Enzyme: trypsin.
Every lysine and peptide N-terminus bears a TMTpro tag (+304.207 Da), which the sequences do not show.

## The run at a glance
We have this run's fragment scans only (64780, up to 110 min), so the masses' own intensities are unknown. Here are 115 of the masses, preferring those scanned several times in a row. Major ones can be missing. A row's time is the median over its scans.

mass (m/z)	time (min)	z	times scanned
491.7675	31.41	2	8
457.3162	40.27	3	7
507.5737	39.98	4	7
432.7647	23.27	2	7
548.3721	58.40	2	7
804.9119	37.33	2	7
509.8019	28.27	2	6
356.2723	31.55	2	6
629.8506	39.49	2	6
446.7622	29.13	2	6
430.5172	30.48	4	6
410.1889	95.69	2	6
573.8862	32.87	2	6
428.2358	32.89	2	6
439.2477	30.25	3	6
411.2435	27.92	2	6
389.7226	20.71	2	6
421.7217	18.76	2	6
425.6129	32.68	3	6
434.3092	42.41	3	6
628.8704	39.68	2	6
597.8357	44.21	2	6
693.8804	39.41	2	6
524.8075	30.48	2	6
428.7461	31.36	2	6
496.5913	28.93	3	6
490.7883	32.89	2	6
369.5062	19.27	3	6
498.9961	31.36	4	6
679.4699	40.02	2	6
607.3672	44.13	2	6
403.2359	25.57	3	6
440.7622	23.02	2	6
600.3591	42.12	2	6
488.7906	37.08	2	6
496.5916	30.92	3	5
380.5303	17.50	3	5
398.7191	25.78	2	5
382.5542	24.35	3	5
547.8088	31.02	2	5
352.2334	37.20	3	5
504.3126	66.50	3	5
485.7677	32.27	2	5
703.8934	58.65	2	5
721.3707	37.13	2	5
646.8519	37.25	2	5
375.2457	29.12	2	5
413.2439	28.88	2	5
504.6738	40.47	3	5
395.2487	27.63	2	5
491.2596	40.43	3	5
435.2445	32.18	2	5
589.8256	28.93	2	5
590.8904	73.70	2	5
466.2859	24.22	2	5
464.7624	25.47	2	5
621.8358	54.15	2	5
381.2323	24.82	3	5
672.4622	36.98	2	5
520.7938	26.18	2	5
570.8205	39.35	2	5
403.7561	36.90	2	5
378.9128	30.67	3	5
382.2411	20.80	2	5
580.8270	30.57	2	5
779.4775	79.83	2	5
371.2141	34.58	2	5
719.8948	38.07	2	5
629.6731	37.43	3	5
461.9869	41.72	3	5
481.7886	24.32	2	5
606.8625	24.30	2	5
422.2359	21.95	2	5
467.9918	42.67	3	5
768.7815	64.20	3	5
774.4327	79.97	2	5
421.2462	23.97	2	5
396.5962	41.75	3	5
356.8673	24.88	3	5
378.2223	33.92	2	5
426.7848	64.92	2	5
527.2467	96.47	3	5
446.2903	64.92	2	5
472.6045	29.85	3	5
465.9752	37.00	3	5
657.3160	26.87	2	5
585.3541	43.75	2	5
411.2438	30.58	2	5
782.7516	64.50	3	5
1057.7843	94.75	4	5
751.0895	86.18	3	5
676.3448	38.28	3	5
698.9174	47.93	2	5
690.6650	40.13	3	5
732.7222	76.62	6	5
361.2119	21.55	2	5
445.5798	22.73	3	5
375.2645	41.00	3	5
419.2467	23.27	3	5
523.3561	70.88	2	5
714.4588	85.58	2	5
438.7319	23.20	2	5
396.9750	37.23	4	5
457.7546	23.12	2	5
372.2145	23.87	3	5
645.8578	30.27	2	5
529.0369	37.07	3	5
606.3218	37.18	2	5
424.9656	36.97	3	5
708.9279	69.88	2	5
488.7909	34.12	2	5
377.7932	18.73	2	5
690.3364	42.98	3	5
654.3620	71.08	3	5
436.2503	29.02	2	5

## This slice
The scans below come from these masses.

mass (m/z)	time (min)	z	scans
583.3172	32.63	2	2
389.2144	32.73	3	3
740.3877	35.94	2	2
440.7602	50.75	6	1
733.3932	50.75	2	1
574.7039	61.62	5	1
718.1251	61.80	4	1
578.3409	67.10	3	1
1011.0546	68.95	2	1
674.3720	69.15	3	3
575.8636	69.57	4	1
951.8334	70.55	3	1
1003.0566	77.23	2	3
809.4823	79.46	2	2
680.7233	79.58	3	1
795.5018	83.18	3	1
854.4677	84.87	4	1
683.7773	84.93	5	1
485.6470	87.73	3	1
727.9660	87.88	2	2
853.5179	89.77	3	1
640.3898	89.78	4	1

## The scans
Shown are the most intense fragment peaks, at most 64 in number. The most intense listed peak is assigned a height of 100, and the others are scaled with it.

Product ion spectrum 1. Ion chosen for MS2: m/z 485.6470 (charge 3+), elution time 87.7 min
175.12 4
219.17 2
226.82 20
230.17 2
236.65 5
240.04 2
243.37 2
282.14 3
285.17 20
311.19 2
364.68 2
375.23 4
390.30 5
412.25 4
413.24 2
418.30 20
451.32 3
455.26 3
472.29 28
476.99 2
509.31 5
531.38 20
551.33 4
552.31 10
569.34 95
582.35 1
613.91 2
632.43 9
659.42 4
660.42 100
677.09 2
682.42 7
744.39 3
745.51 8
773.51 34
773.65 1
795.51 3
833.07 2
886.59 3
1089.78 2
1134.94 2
Marked peaks: 175.12 y1+ +R | 375.23 y3+ +SI | 472.29 y4+ +P | 236.65 y4++ | 569.34 y5+ +P | 285.17 y5++ | 682.42 y6+ +I | 795.51 y7+ +I | 418.30 b1+ +L | 531.38 b2+ +L | 660.42 b3+ +E | 773.51 b4+ +I | 886.59 b5+ +I | 455.26 y4-NH3+ | 551.33 y5-H2O+ | 552.31 y5-NH3+ | 390.30 a1+ | 632.43 a3+ | 745.51 a4+ | 282.14 int(PPS)
Leading candidate: LLEIIPPSIR (prob. 0.99)

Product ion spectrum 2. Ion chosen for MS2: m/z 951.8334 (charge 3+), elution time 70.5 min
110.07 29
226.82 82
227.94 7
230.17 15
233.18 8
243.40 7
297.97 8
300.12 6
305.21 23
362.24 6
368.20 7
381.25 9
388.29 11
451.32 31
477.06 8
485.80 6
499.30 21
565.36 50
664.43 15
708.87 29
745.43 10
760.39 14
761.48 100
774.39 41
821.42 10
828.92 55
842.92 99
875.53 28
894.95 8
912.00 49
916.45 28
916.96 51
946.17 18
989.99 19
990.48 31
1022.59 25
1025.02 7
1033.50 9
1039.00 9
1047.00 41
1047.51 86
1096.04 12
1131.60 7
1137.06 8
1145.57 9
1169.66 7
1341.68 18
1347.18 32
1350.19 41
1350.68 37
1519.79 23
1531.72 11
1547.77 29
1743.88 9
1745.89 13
Marked peaks: 451.32 y1+ +K | 565.36 y2+ +N | 664.43 y3+ +V | 761.48 y4+ +P | 381.25 y4++ | 875.53 y5+ +N | 1022.59 y6+ +F | 1169.66 y7+ +F | 362.24 b1+ +G | 499.30 b2+ +H | 708.87 b10++ | 1547.77 b11+ +M | 774.39 b11++ | 842.92 b12++ +H | 916.45 b13++ +F | 989.99 b14++ +F | 1047.00 b15++ +N | 1519.79 a11+ | 946.17 prec-NH3+++ | 110.07 immonium H | 305.21 intact tag | 916.96 b13++ isotope | 990.48 b14++ isotope | 1047.51 b15++ isotope
Leading candidate: GHPRPEYFAGMHFFNPVNK (prob. 0.98)

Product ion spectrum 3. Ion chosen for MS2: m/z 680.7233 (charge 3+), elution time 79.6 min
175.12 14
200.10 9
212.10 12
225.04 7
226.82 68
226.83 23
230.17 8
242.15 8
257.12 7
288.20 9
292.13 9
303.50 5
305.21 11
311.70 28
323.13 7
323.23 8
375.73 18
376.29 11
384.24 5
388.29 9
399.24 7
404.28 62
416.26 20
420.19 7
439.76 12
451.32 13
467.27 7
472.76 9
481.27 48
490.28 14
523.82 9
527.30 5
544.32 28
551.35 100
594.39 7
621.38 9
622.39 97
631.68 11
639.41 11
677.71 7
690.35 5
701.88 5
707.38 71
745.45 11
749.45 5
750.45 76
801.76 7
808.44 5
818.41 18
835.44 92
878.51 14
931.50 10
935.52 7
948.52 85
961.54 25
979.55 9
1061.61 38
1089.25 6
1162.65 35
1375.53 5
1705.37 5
Marked peaks: 175.12 y1+ +R | 288.20 y2+ +L | 416.26 y3+ +Q | 544.32 y4+ +Q | 707.38 y5+ +Y | 835.44 y6+ +Q | 948.52 y7+ +L | 1061.61 y8+ +L | 1162.65 y9+ +T | 404.28 b1+ +V | 551.35 b2+ +F | 622.39 b3+ +A | 750.45 b4+ +Q | 878.51 b5+ +Q | 979.55 b6+ +T | 399.24 y3-NH3+ | 527.30 y4-NH3+ | 690.35 y5-NH3+ | 818.41 y6-NH3+ | 931.50 y7-NH3+ | 961.54 b6-H2O+ | 376.29 a1+ | 594.39 a3+ | 200.10 int(AQ) | 242.15 int(LQ) | 257.12 int(QQ) | 292.13 int(QY) | 420.19 int(QYQ) | 305.21 intact tag
Leading candidate: VFAQQTLLQYQQLR (prob. 0.99)

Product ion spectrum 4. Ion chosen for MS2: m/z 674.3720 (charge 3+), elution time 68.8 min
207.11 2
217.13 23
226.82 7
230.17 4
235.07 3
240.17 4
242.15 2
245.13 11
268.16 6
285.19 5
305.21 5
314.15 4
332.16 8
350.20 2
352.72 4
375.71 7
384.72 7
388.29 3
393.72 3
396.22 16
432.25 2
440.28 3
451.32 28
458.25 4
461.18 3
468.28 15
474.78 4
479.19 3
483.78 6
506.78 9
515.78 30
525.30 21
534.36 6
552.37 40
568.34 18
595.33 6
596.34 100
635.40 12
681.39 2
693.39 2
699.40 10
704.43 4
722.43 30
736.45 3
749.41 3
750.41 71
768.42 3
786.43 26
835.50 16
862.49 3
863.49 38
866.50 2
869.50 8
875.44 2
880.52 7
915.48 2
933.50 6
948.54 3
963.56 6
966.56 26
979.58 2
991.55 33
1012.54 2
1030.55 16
Marked peaks: 451.32 y1+ +K | 552.37 y2+ +T | 699.40 y3+ +M(ox) | 350.20 y3++ | 786.43 y4+ +S | 393.72 y4++ | 933.50 y5+ +F | 1030.55 y6+ +P | 515.78 y6++ | 468.28 b1+ +Y | 525.30 b2+ +G | 596.34 b3+ +A | 693.39 b4+ +P | 750.41 b5+ +G | 863.49 b6+ +L | 991.55 b7+ +Q | 534.36 y2-H2O+ | 635.40 y3-CH4SO+ | 681.39 y3-H2O+ | 722.43 y4-CH4SO+ | 768.42 y4-H2O+ | 384.72 y4-H2O++ | 869.50 y5-CH4SO+ | 915.48 y5-H2O+ | 458.25 y5-H2O++ | 966.56 y6-CH4SO+ | 1012.54 y6-H2O+ | 483.78 y6-CH4SO++ | 506.78 y6-H2O++ | 440.28 a1+ | 568.34 a3+ | 835.50 a6+ | 963.56 a7+ | 217.13 int(PF-CO) | 235.07 int(SM(ox)) | 242.15 int(LQ) | 245.13 int(PF) | 268.16 int(PGL) | 314.15 int(PFS-H2O) | 332.16 int(PFS) | 396.22 int(PGLQ) | 479.19 int(PFSM(ox)) | 305.21 intact tag
Leading candidate: YGAPGLQPFSM(ox)TK (prob. 0.99)

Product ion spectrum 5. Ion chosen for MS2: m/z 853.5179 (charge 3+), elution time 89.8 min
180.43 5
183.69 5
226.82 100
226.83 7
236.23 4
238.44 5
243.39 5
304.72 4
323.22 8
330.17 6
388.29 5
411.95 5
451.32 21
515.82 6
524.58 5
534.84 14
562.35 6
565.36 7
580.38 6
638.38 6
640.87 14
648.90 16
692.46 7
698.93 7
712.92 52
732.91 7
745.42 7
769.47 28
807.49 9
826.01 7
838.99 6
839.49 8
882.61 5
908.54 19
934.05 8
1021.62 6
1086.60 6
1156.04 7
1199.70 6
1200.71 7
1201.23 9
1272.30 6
Marked peaks: 451.32 y1+ +K | 692.46 y3+ +LQ | 807.49 y4+ +D | 908.54 y5+ +T | 1021.62 y6+ +L | 534.84 b4++ | 648.90 b6++ +VE | 712.92 b7++ +Q | 769.47 b8++ +I | 826.01 b9++ +L | 934.05 b11++ +TD | 562.35 y2-NH3+ | 330.17 int(LTD)
Leading candidate: SKLMVEQILTDLQK (prob. 0.99)

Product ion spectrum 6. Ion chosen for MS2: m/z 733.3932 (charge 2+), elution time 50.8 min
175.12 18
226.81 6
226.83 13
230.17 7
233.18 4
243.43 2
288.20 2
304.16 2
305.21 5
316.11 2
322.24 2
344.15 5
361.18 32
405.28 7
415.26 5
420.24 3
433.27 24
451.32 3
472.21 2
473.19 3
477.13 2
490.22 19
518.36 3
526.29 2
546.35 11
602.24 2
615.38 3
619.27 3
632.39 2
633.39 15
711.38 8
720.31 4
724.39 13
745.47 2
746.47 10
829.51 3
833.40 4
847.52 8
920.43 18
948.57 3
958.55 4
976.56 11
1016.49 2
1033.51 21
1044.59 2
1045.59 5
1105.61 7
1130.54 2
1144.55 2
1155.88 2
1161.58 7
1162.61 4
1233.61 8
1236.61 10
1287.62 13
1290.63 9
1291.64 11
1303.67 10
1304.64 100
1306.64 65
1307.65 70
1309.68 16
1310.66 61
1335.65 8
Marked peaks: 175.12 y1+ +R | 304.16 y2+ +E | 361.18 y3+ +G | 490.22 y4+ +E | 619.27 y5+ +E | 720.31 y6+ +T | 833.40 y7+ +L | 920.43 y8+ +S | 1033.51 y9+ +L | 433.27 b1+ +Q | 546.35 b2+ +L | 633.39 b3+ +S | 746.47 b4+ +L | 847.52 b5+ +T | 976.56 b6+ +E | 1105.61 b7+ +E | 344.15 y3-NH3+ | 472.21 y4-H2O+ | 473.19 y4-NH3+ | 602.24 y5-NH3+ | 1016.49 y9-NH3+ | 615.38 b3-H2O+ | 829.51 b5-H2O+ | 958.55 b6-H2O+ | 405.28 a1+ | 518.36 a2+ | 948.57 a6+ | 724.39 prec-H2O++ | 316.11 int(EEG) | 415.26 int(LSLT) | 305.21 intact tag
Leading candidate: QLSLTEEGER (prob. 0.99)

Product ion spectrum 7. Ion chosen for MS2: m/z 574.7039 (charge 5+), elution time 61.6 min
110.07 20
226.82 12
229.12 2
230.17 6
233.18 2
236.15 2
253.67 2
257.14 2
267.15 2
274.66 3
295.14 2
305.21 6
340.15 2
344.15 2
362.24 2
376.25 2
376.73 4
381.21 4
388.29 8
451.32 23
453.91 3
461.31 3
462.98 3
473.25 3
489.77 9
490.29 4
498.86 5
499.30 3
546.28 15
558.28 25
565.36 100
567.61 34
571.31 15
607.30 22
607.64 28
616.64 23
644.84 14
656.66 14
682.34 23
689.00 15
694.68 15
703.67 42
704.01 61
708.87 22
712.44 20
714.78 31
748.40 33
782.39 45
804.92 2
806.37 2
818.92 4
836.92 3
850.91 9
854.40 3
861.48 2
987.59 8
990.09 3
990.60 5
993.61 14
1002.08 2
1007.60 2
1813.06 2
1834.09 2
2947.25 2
Compared with scan 2, the neutral mass is about 16.00 Da heavier. The peaks in common include scan 2's b1+, b2+, b10++, y1+ and y2+. Moved by the same mass, divided by the ion's charge: that scan's b11++ to 782.39, b12++ to 850.91.
Marked peaks: 451.32 y1+ +K | 565.36 y2+ +N | 362.24 b1+ +G | 499.30 b2+ +H | 376.73 b4++ +PR | 489.77 b6++ +PE | 571.31 b7++ +Y | 381.21 b7+++ | 644.84 b8++ +F | 453.91 b9+++ +A | 708.87 b10++ +G | 782.39 b11++ +M(ox) | 850.91 b12++ +H | 567.61 b12+++ | 616.64 b13+++ +F | 703.67 b15+++ +FN | 267.15 int(FF-CO) | 295.14 int(FF) | 110.07 immonium H | 305.21 intact tag | 704.01 b15+++ isotope
Leading candidate: GHPRPEYFAGM(ox)HFFNPVNK (prob. 0.99)

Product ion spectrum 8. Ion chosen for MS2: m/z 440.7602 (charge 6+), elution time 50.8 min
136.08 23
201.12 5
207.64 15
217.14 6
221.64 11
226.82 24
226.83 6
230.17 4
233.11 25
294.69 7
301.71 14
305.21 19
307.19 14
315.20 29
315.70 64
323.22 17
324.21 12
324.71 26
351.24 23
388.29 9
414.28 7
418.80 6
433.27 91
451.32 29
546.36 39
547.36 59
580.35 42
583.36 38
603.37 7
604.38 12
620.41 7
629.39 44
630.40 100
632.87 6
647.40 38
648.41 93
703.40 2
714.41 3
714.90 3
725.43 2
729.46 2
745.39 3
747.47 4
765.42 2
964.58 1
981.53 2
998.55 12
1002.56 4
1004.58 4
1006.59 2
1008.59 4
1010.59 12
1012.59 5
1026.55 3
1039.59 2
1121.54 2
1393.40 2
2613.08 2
Marked peaks: no ion series assigned
Leading candidate: none found

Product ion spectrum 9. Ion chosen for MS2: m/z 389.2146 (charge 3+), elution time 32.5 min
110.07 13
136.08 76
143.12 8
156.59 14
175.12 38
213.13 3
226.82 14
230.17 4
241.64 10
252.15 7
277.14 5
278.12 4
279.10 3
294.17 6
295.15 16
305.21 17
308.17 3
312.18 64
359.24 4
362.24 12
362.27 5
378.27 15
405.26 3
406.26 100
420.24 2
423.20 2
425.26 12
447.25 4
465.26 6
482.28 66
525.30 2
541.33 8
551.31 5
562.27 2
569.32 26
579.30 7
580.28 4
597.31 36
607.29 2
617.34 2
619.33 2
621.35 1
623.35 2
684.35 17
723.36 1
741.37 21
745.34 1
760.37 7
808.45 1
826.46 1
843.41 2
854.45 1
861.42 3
Marked peaks: 175.12 y1+ +R | 312.18 y2+ +H | 156.59 y2++ | 425.26 y3+ +I | 213.13 y3++ | 482.28 y4+ +G | 241.64 y4++ | 597.31 y5+ +D | 760.37 y6+ +Y | 406.26 b1+ +T | 569.32 b2+ +Y | 684.35 b3+ +D | 741.37 b4+ +G | 854.45 b5+ +I | 294.17 y2-H2O+ | 295.15 y2-NH3+ | 465.26 y4-NH3+ | 579.30 y5-H2O+ | 580.28 y5-NH3+ | 551.31 b2-H2O+ | 723.36 b4-H2O+ | 378.27 a1+ | 541.33 a2+ | 826.46 a5+ | 279.10 int(YD) | 308.17 int(GIH) | 423.20 int(DGIH) | 110.07 immonium H | 136.08 immonium Y | 305.21 intact tag
Leading candidate: TYDGIHR (prob. 0.99)

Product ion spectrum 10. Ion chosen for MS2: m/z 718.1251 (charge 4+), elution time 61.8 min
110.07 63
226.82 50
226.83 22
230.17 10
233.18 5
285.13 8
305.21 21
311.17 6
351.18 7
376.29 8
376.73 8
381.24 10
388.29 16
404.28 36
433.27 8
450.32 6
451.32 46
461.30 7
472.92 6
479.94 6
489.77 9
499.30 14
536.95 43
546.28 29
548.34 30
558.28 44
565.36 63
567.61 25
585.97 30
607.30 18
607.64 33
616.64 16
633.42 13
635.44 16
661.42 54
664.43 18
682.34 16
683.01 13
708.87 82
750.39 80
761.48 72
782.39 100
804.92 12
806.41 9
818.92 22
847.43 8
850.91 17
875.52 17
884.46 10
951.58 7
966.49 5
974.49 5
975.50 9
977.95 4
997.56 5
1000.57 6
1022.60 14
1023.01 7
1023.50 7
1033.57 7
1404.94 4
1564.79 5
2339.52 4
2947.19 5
Same neutral mass as scan 7, in a different charge state and at about the same time. Shared peaks include scan 7's b6++, b10++, b11++, b12++, b12+++, b13+++, y1+ and y2+.
Marked peaks: 451.32 y1+ +K | 565.36 y2+ +N | 664.43 y3+ +V | 761.48 y4+ +P | 381.24 y4++ | 875.52 y5+ +N | 1022.60 y6+ +F | 499.30 b2+ +GH | 376.73 b4++ +PR | 489.77 b6++ +PE | 708.87 b10++ | 472.92 b10+++ | 782.39 b11++ +M(ox) | 850.91 b12++ +H | 567.61 b12+++ | 616.64 b13+++ +F | 548.34 y2-NH3+ | 1564.79 y11-NH3+ | 285.13 int(HF) | 311.17 int(NPV) | 110.07 immonium H | 305.21 intact tag
Leading candidate: GHPRPEYFAGM(ox)HFFNPVNK (prob. 0.99)

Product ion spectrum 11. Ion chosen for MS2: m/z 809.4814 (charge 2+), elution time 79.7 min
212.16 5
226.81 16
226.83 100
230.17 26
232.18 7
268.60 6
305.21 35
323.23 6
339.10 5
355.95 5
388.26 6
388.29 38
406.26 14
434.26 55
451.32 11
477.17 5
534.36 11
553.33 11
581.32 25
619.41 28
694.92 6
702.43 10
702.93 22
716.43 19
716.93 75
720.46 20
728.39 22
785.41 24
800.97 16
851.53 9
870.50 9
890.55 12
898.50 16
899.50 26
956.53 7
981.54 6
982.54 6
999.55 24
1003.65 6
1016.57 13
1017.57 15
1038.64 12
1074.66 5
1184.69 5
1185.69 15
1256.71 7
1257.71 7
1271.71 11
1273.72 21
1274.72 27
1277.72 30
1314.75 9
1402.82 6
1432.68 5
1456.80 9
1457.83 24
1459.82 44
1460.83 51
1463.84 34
Marked peaks: 619.41 y3+ +KPA | 720.46 y4+ +T | 890.55 y6+ +GL | 1184.69 y8+ +FF | 434.26 b1+ +E | 581.32 b2+ +F | 728.39 b3+ +F | 785.41 b4+ +G | 898.50 b5+ +L | 999.55 b6+ +T | 716.43 b7++ +K | 406.26 a1+ | 553.33 a2+ | 870.50 a5+ | 305.21 intact tag
Leading candidate: EFFGLTKPA (prob. 0.99)

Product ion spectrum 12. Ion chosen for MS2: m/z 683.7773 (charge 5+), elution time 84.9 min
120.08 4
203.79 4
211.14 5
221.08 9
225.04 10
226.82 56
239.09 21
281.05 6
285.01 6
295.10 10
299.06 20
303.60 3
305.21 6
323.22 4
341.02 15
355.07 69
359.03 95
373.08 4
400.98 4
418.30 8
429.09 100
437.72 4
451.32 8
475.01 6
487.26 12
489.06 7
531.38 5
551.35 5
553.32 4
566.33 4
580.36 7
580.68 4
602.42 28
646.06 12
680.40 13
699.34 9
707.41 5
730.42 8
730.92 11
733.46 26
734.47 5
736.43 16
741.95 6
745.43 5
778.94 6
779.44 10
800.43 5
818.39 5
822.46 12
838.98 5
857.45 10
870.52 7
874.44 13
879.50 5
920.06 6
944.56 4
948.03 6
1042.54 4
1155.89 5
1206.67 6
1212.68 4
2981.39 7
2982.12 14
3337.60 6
Marked peaks: 487.26 y5+ | 699.34 y7+ +PD | 566.33 y8++ +K | 730.42 y12++ | 778.94 y13++ +P | 822.46 y14++ +S | 418.30 b1+ +I | 531.38 b2+ +L | 602.42 b3+ +A | 733.46 b4+ +M | 1042.54 b18++ | 305.21 intact tag | 730.92 y12++ isotope | 779.44 y13++ isotope
Leading candidate: ILAMLGDSVTTDHISPAGSIKPDSPAGR (prob. 0.90)

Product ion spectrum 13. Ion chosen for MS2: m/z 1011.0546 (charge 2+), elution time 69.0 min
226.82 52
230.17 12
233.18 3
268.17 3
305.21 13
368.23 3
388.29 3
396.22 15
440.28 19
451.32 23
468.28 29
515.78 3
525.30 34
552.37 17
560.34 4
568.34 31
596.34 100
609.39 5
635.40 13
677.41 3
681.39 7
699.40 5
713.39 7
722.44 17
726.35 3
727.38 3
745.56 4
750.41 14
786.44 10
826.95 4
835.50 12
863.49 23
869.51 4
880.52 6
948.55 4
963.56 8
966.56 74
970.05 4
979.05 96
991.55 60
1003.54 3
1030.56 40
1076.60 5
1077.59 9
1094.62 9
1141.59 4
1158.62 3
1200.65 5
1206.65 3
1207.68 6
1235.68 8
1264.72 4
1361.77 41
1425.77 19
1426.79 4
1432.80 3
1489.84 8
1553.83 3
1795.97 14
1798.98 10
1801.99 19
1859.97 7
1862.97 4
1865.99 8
Same neutral mass as scan 4, in a different charge state and at about the same time. Shared peaks include scan 4's b6+, b7+, y1+, y2+, y3+, y4+, y6+ and y6++.
Marked peaks: 451.32 y1+ +K | 552.37 y2+ +T | 699.40 y3+ +M(ox) | 786.44 y4+ +S | 1030.56 y6+ +PF | 515.78 y6++ | 1158.62 y7+ +Q | 1425.77 y10+ +PGL | 713.39 y10++ | 1553.83 y12+ +GA | 468.28 b1+ +Y | 525.30 b2+ +G | 596.34 b3+ +A | 750.41 b5+ +PG | 863.49 b6+ +L | 991.55 b7+ +Q | 1235.68 b9+ +PF | 635.40 y3-CH4SO+ | 681.39 y3-H2O+ | 722.44 y4-CH4SO+ | 966.56 y6-CH4SO+ | 1094.62 y7-CH4SO+ | 1141.59 y7-NH3+ | 1264.72 y9-CH4SO+ | 1361.77 y10-CH4SO+ | 1432.80 y11-CH4SO+ | 1489.84 y12-CH4SO+ | 440.28 a1+ | 568.34 a3+ | 835.50 a6+ | 963.56 a7+ | 1207.68 a9+ | 979.05 prec-CH4SO++ | 268.17 int(PGL) | 396.22 int(PGLQ) | 305.21 intact tag
Leading candidate: YGAPGLQPFSM(ox)TK (prob. 0.99)

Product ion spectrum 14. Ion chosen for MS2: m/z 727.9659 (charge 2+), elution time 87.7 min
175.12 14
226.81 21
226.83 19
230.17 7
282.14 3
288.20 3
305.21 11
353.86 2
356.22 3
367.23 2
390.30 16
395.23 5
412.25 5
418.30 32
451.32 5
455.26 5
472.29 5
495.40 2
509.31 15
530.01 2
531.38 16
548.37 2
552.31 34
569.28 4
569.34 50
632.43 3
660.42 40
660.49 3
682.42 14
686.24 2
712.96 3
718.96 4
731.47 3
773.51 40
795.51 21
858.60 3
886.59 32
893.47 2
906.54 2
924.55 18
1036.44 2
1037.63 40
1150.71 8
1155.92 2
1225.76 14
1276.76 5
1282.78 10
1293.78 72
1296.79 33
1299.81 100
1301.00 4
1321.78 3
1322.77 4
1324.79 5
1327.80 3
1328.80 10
Same neutral mass as scan 1, at another charge and at about the same time. Shared peaks include that scan's b3+, b4+, b5+, y1+, y4+, y5+, y6+ and y7+.
Marked peaks: 175.12 y1+ +R | 288.20 y2+ +I | 472.29 y4+ +PS | 569.34 y5+ +P | 682.42 y6+ +I | 795.51 y7+ +I | 924.55 y8+ +E | 1037.63 y9+ +L | 418.30 b1+ +L | 531.38 b2+ +L | 660.42 b3+ +E | 773.51 b4+ +I | 886.59 b5+ +I | 455.26 y4-NH3+ | 552.31 y5-NH3+ | 906.54 y8-H2O+ | 390.30 a1+ | 632.43 a3+ | 858.60 a5+ | 718.96 prec-H2O++ | 282.14 int(PPS) | 356.22 int(LEI) | 395.23 int(IPPS) | 305.21 intact tag
Leading candidate: LLEIIPPSIR (prob. 0.99)

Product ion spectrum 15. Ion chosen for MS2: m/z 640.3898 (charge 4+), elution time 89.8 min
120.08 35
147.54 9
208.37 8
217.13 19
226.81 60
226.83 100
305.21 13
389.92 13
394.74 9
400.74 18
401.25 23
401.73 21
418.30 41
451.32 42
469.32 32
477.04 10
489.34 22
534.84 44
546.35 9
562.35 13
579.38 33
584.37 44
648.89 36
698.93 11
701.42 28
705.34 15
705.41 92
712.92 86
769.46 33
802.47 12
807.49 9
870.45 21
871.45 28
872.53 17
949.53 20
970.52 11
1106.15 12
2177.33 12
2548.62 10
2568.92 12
Same neutral mass as scan 5, in a different charge state and at about the same time. Recurring here: scan 5's b4++, b6++, b7++, b8++, y1+ and y4+.
Marked peaks: 451.32 y1+ +K | 579.38 y2+ +Q | 807.49 y4+ +DL | 469.32 b3++ +SKL | 534.84 b4++ +M | 584.37 b5++ +V | 648.89 b6++ +E | 712.92 b7++ +Q | 769.46 b8++ +I | 562.35 y2-NH3+ | 305.21 intact tag
Leading candidate: SKLMVEQILTDLQK (prob. 0.99)

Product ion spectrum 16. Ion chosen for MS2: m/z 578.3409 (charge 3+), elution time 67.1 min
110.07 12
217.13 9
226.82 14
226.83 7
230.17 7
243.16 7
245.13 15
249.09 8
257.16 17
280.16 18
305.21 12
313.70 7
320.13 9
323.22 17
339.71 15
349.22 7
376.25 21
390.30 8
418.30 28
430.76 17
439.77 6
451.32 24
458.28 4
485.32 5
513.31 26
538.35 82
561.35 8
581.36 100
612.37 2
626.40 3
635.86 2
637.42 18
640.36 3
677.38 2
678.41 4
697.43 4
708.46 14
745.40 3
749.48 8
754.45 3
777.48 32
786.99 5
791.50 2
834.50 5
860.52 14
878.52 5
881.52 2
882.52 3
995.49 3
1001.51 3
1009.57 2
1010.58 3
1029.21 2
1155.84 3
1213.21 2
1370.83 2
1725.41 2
Marked peaks: 451.32 y1+ +K | 538.35 y2+ +S | 637.42 y3+ +V | 708.46 y4+ +A | 418.30 b1+ +L | 581.36 b2+ +Y | 678.41 b3+ +P | 777.48 b4+ +V | 878.52 b5+ +T | 791.50 y5-CH4SO+ | 860.52 b5-H2O+ | 390.30 a1+ | 749.48 a4+ | 249.09 int(TM(ox)) | 320.13 int(TM(ox)A) | 305.21 intact tag
Leading candidate: LYPVTM(ox)AVSK (prob. 0.99)

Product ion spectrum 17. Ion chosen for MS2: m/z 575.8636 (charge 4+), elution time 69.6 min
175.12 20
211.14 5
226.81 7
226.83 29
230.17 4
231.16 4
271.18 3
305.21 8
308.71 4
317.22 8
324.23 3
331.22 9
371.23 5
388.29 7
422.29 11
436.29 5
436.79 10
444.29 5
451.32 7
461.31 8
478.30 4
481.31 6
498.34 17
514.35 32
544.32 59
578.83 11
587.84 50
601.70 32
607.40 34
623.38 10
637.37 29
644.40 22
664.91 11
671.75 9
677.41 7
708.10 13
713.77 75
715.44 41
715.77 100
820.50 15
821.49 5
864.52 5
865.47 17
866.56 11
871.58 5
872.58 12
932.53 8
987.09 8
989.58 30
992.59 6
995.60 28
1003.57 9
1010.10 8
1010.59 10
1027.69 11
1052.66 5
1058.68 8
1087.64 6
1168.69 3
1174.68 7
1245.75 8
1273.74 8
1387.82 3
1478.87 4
Marked peaks: 175.12 y1+ +R | 498.34 y4+ +PLL | 1027.69 y6+ +PK | 514.35 y6++ | 607.40 y8++ +SV | 664.91 y9++ +D | 715.44 y10++ +T | 820.50 y12++ +PL | 231.16 b1++ +R | 331.22 b3++ +LS | 436.29 b5++ +PL | 1087.64 b7+ +TD | 544.32 b7++ | 1174.68 b8+ +S | 587.84 b8++ | 1273.74 b9+ +V | 637.37 b9++ | 601.70 b11+++ +PK | 671.75 b13+++ +PL | 271.18 y2-NH3+ | 481.31 y4-NH3+ | 644.40 b3-NH3+ | 371.23 b4-NH3++ | 478.30 b6-NH3++ | 578.83 b8-H2O++ | 1245.75 a9+ | 211.14 int(PL) | 324.23 int(PLL) | 305.21 intact tag
Leading candidate: RLSPLTDSVPKPLLR (prob. 0.99)

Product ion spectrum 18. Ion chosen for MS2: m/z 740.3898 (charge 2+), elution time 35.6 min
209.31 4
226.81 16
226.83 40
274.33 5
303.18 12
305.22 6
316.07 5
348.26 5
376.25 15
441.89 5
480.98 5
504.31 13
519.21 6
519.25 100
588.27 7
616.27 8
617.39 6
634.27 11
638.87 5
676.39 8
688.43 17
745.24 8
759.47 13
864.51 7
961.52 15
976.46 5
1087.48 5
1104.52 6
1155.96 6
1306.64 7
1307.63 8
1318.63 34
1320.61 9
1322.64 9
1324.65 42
Marked peaks: 303.18 y3+ +AGR | 519.25 y5+ +SE | 634.27 y6+ +N(deam) | 976.46 y10+ | 1104.52 y11+ +Q | 376.25 b1+ +A | 504.31 b2+ +Q | 617.39 b3+ +L | 688.43 b4+ +A | 759.47 b5+ +A | 961.52 b7+ +SN(deam) | 616.27 y6-H2O+ | 348.26 a1+ | 305.22 intact tag
Leading candidate: AQLAASN(deam)SEAGR (prob. 0.99)

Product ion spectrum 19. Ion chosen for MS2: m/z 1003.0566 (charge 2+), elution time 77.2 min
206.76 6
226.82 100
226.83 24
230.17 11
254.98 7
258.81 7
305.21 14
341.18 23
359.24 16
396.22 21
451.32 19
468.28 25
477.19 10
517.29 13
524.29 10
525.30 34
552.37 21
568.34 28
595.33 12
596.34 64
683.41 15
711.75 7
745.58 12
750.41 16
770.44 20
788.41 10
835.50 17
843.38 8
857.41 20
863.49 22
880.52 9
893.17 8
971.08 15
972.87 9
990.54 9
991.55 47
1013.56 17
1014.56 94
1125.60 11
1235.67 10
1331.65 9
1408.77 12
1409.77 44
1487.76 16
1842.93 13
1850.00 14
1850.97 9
Compared with scan 4, the neutral mass is about 16.00 Da lighter. The peaks in common include scan 4's b1+, b2+, b3+, b5+, b6+, b7+, y1+ and y2+. Shifted by that mass: scan 4's y3+ to 683.41, y4+ to 770.44, y6+ to 1014.56.
Marked peaks: 451.32 y1+ +K | 552.37 y2+ +T | 683.41 y3+ +M | 770.44 y4+ +S | 1014.56 y6+ +PF | 1409.77 y10+ | 468.28 b1+ +Y | 525.30 b2+ +G | 596.34 b3+ +A | 750.41 b5+ +PG | 863.49 b6+ +L | 991.55 b7+ +Q | 1235.67 b9+ +PF | 1125.60 y7-NH3+ | 568.34 a3+ | 835.50 a6+ | 396.22 int(PGLQ) | 305.21 intact tag
Leading candidate: YGAPGLQPFSMTK (prob. 0.99)

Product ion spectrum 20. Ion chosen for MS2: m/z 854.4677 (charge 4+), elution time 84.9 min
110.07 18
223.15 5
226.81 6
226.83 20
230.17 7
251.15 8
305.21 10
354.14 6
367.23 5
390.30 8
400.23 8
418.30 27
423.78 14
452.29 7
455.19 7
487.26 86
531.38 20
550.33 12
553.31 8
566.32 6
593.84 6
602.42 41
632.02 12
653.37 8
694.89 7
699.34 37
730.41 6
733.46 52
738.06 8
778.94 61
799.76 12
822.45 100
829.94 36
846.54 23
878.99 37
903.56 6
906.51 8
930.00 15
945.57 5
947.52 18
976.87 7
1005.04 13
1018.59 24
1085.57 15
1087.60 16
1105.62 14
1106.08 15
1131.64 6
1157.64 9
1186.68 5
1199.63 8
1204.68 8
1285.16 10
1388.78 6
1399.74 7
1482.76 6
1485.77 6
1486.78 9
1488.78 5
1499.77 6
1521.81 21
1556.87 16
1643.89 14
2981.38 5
The same neutral mass as scan 12, at another charge and at about the same time. Shared peaks include scan 12's b3+, b4+, y5+, y7+, y8++, y12++, y13++ and y14++.
Marked peaks: 400.23 y4+ | 487.26 y5+ +S | 699.34 y7+ +PD | 1131.64 y8+ +K | 566.32 y8++ | 1388.78 y11+ +GSI | 694.89 y11++ | 730.41 y12++ +A | 1556.87 y13+ +P | 778.94 y13++ | 1643.89 y14+ +S | 822.45 y14++ | 878.99 y15++ +I | 947.52 y16++ +H | 632.02 y16+++ | 1005.04 y17++ +D | 1106.08 y19++ +TT | 799.76 y21+++ +SV | 1285.16 y23++ +GD | 418.30 b1+ +I | 531.38 b2+ +L | 602.42 b3+ +A | 733.46 b4+ +M | 846.54 b5+ +L | 903.56 b6+ +G | 1018.59 b7+ +D | 1105.62 b8+ +S | 1204.68 b9+ +V | 1521.81 b12+ +TTD | 829.94 b13++ +H | 930.00 b15++ +IS | 976.87 b23+++ | 1186.68 b9-H2O+ | 390.30 a1+ | 223.15 int(HI-CO) | 251.15 int(HI) | 354.14 int(TDH) | 455.19 int(TTDH) | 110.07 immonium H | 305.21 intact tag
Leading candidate: ILAMLGDSVTTDHISPAGSIKPDSPAGR (prob. 0.99)

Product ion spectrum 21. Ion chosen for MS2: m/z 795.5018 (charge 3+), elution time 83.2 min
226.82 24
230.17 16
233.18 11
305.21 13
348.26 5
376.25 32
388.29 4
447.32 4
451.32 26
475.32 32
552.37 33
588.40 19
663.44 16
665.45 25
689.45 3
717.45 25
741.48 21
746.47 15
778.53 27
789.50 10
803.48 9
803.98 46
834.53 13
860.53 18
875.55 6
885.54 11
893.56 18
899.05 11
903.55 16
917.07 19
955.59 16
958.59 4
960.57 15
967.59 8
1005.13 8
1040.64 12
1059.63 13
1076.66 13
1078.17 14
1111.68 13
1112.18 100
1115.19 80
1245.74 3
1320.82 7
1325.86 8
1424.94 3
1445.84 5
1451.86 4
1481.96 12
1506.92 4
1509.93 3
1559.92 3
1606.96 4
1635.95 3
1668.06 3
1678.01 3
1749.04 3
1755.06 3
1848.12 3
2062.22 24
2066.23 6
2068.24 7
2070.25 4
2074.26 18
Marked peaks: 451.32 y1+ +K | 552.37 y2+ +T | 665.45 y3+ +L | 778.53 y4+ +I | 893.56 y5+ +D | 1325.86 y6+ +K | 663.44 y6++ | 1424.94 y7+ +V | 1481.96 y8+ +G | 741.48 y8++ | 1668.06 y10+ +SV | 834.53 y10++ | 899.05 y11++ +E | 955.59 y12++ +L | 1005.13 y13++ +V | 376.25 b1+ +A | 475.32 b2+ +V | 588.40 b3+ +L | 717.45 b4+ +E | 903.55 b6+ +SV | 960.57 b7+ +G | 1059.63 b8+ +V | 746.47 b9++ +K | 1606.96 b10+ +D | 803.98 b10++ | 860.53 b11++ +I | 917.07 b12++ +L | 967.59 b13++ +T | 875.55 y5-H2O+ | 885.54 b6-H2O+ | 958.59 b13-H2O++ | 348.26 a1+ | 447.32 a2+ | 689.45 a4+ | 789.50 prec-H2O+++ | 305.21 intact tag
Leading candidate: AVLESVGVKDILTK (prob. 0.99)

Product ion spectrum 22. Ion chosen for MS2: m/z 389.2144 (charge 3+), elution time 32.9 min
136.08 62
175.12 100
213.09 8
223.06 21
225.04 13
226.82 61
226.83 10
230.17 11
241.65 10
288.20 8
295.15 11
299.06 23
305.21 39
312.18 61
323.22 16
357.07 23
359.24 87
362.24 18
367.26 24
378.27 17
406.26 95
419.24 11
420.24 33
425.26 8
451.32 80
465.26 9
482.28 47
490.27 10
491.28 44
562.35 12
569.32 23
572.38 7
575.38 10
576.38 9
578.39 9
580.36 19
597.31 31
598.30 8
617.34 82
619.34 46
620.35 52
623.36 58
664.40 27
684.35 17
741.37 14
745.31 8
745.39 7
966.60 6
The same precursor as scan 9 and at about the same time. The peaks in common include scan 9's b3+, b4+, y1+, y2+, y3+, y4+, y4++ and y5+.
Marked peaks: 175.12 y1+ +R | 312.18 y2+ +H | 425.26 y3+ +I | 482.28 y4+ +G | 241.65 y4++ | 597.31 y5+ +D | 406.26 b1+ +T | 569.32 b2+ +Y | 684.35 b3+ +D | 741.37 b4+ +G | 295.15 y2-NH3+ | 465.26 y4-NH3+ | 378.27 a1+ | 136.08 immonium Y | 305.21 intact tag
Leading candidate: TYDGIHR (prob. 0.99)

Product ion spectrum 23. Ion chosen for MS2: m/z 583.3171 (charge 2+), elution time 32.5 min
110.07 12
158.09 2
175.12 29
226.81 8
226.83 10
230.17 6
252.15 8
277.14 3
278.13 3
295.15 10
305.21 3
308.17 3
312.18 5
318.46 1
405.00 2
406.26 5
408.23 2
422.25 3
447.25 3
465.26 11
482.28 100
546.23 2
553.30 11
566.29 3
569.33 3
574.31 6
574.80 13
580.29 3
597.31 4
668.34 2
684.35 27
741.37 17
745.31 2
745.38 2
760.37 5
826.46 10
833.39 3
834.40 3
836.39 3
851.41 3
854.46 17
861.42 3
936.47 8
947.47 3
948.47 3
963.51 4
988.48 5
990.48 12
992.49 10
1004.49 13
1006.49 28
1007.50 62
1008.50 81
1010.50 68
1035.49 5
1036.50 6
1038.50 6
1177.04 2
Same neutral mass as scan 22, in a different charge state and at about the same time. Recurring here: scan 22's b1+, b2+, b3+, b4+, y1+, y2+, y4+ and y5+.
Marked peaks: 175.12 y1+ +R | 312.18 y2+ +H | 482.28 y4+ +GI | 597.31 y5+ +D | 760.37 y6+ +Y | 406.26 b1+ +T | 569.33 b2+ +Y | 684.35 b3+ +D | 741.37 b4+ +G | 854.46 b5+ +I | 158.09 y1-NH3+ | 295.15 y2-NH3+ | 408.23 y3-NH3+ | 465.26 y4-NH3+ | 580.29 y5-NH3+ | 826.46 a5+ | 574.31 prec-H2O++ | 574.80 prec-NH3++ | 308.17 int(GIH) | 110.07 immonium H | 305.21 intact tag
Leading candidate: TYDGIHR (prob. 0.99)

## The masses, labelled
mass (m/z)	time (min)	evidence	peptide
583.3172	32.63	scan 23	TYDGIHR
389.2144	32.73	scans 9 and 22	TYDGIHR
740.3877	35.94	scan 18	AQLAASN(deam)SEAGR
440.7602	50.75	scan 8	unknown
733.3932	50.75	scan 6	QLSLTEEGER
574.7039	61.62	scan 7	GHPRPEYFAGM(ox)HFFNPVNK
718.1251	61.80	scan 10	GHPRPEYFAGM(ox)HFFNPVNK
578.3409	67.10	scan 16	LYPVTM(ox)AVSK
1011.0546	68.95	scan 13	YGAPGLQPFSM(ox)TK
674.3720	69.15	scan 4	YGAPGLQPFSM(ox)TK
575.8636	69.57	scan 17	RLSPLTDSVPKPLLR
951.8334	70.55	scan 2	GHPRPEYFAGMHFFNPVNK
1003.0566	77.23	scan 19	YGAPGLQPFSMTK
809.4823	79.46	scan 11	EFFGLTKPA
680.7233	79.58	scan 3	VFAQQTLLQYQQLR
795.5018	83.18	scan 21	AVLESVGVKDILTK
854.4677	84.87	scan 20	ILAMLGDSVTTDHISPAGSIKPDSPAGR
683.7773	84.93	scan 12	ILAMLGDSVTTDHISPAGSIKPDSPAGR
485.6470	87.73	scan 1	LLEIIPPSIR
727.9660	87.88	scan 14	LLEIIPPSIR
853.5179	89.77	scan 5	SKLMVEQILTDLQK
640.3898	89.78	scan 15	SKLMVEQILTDLQK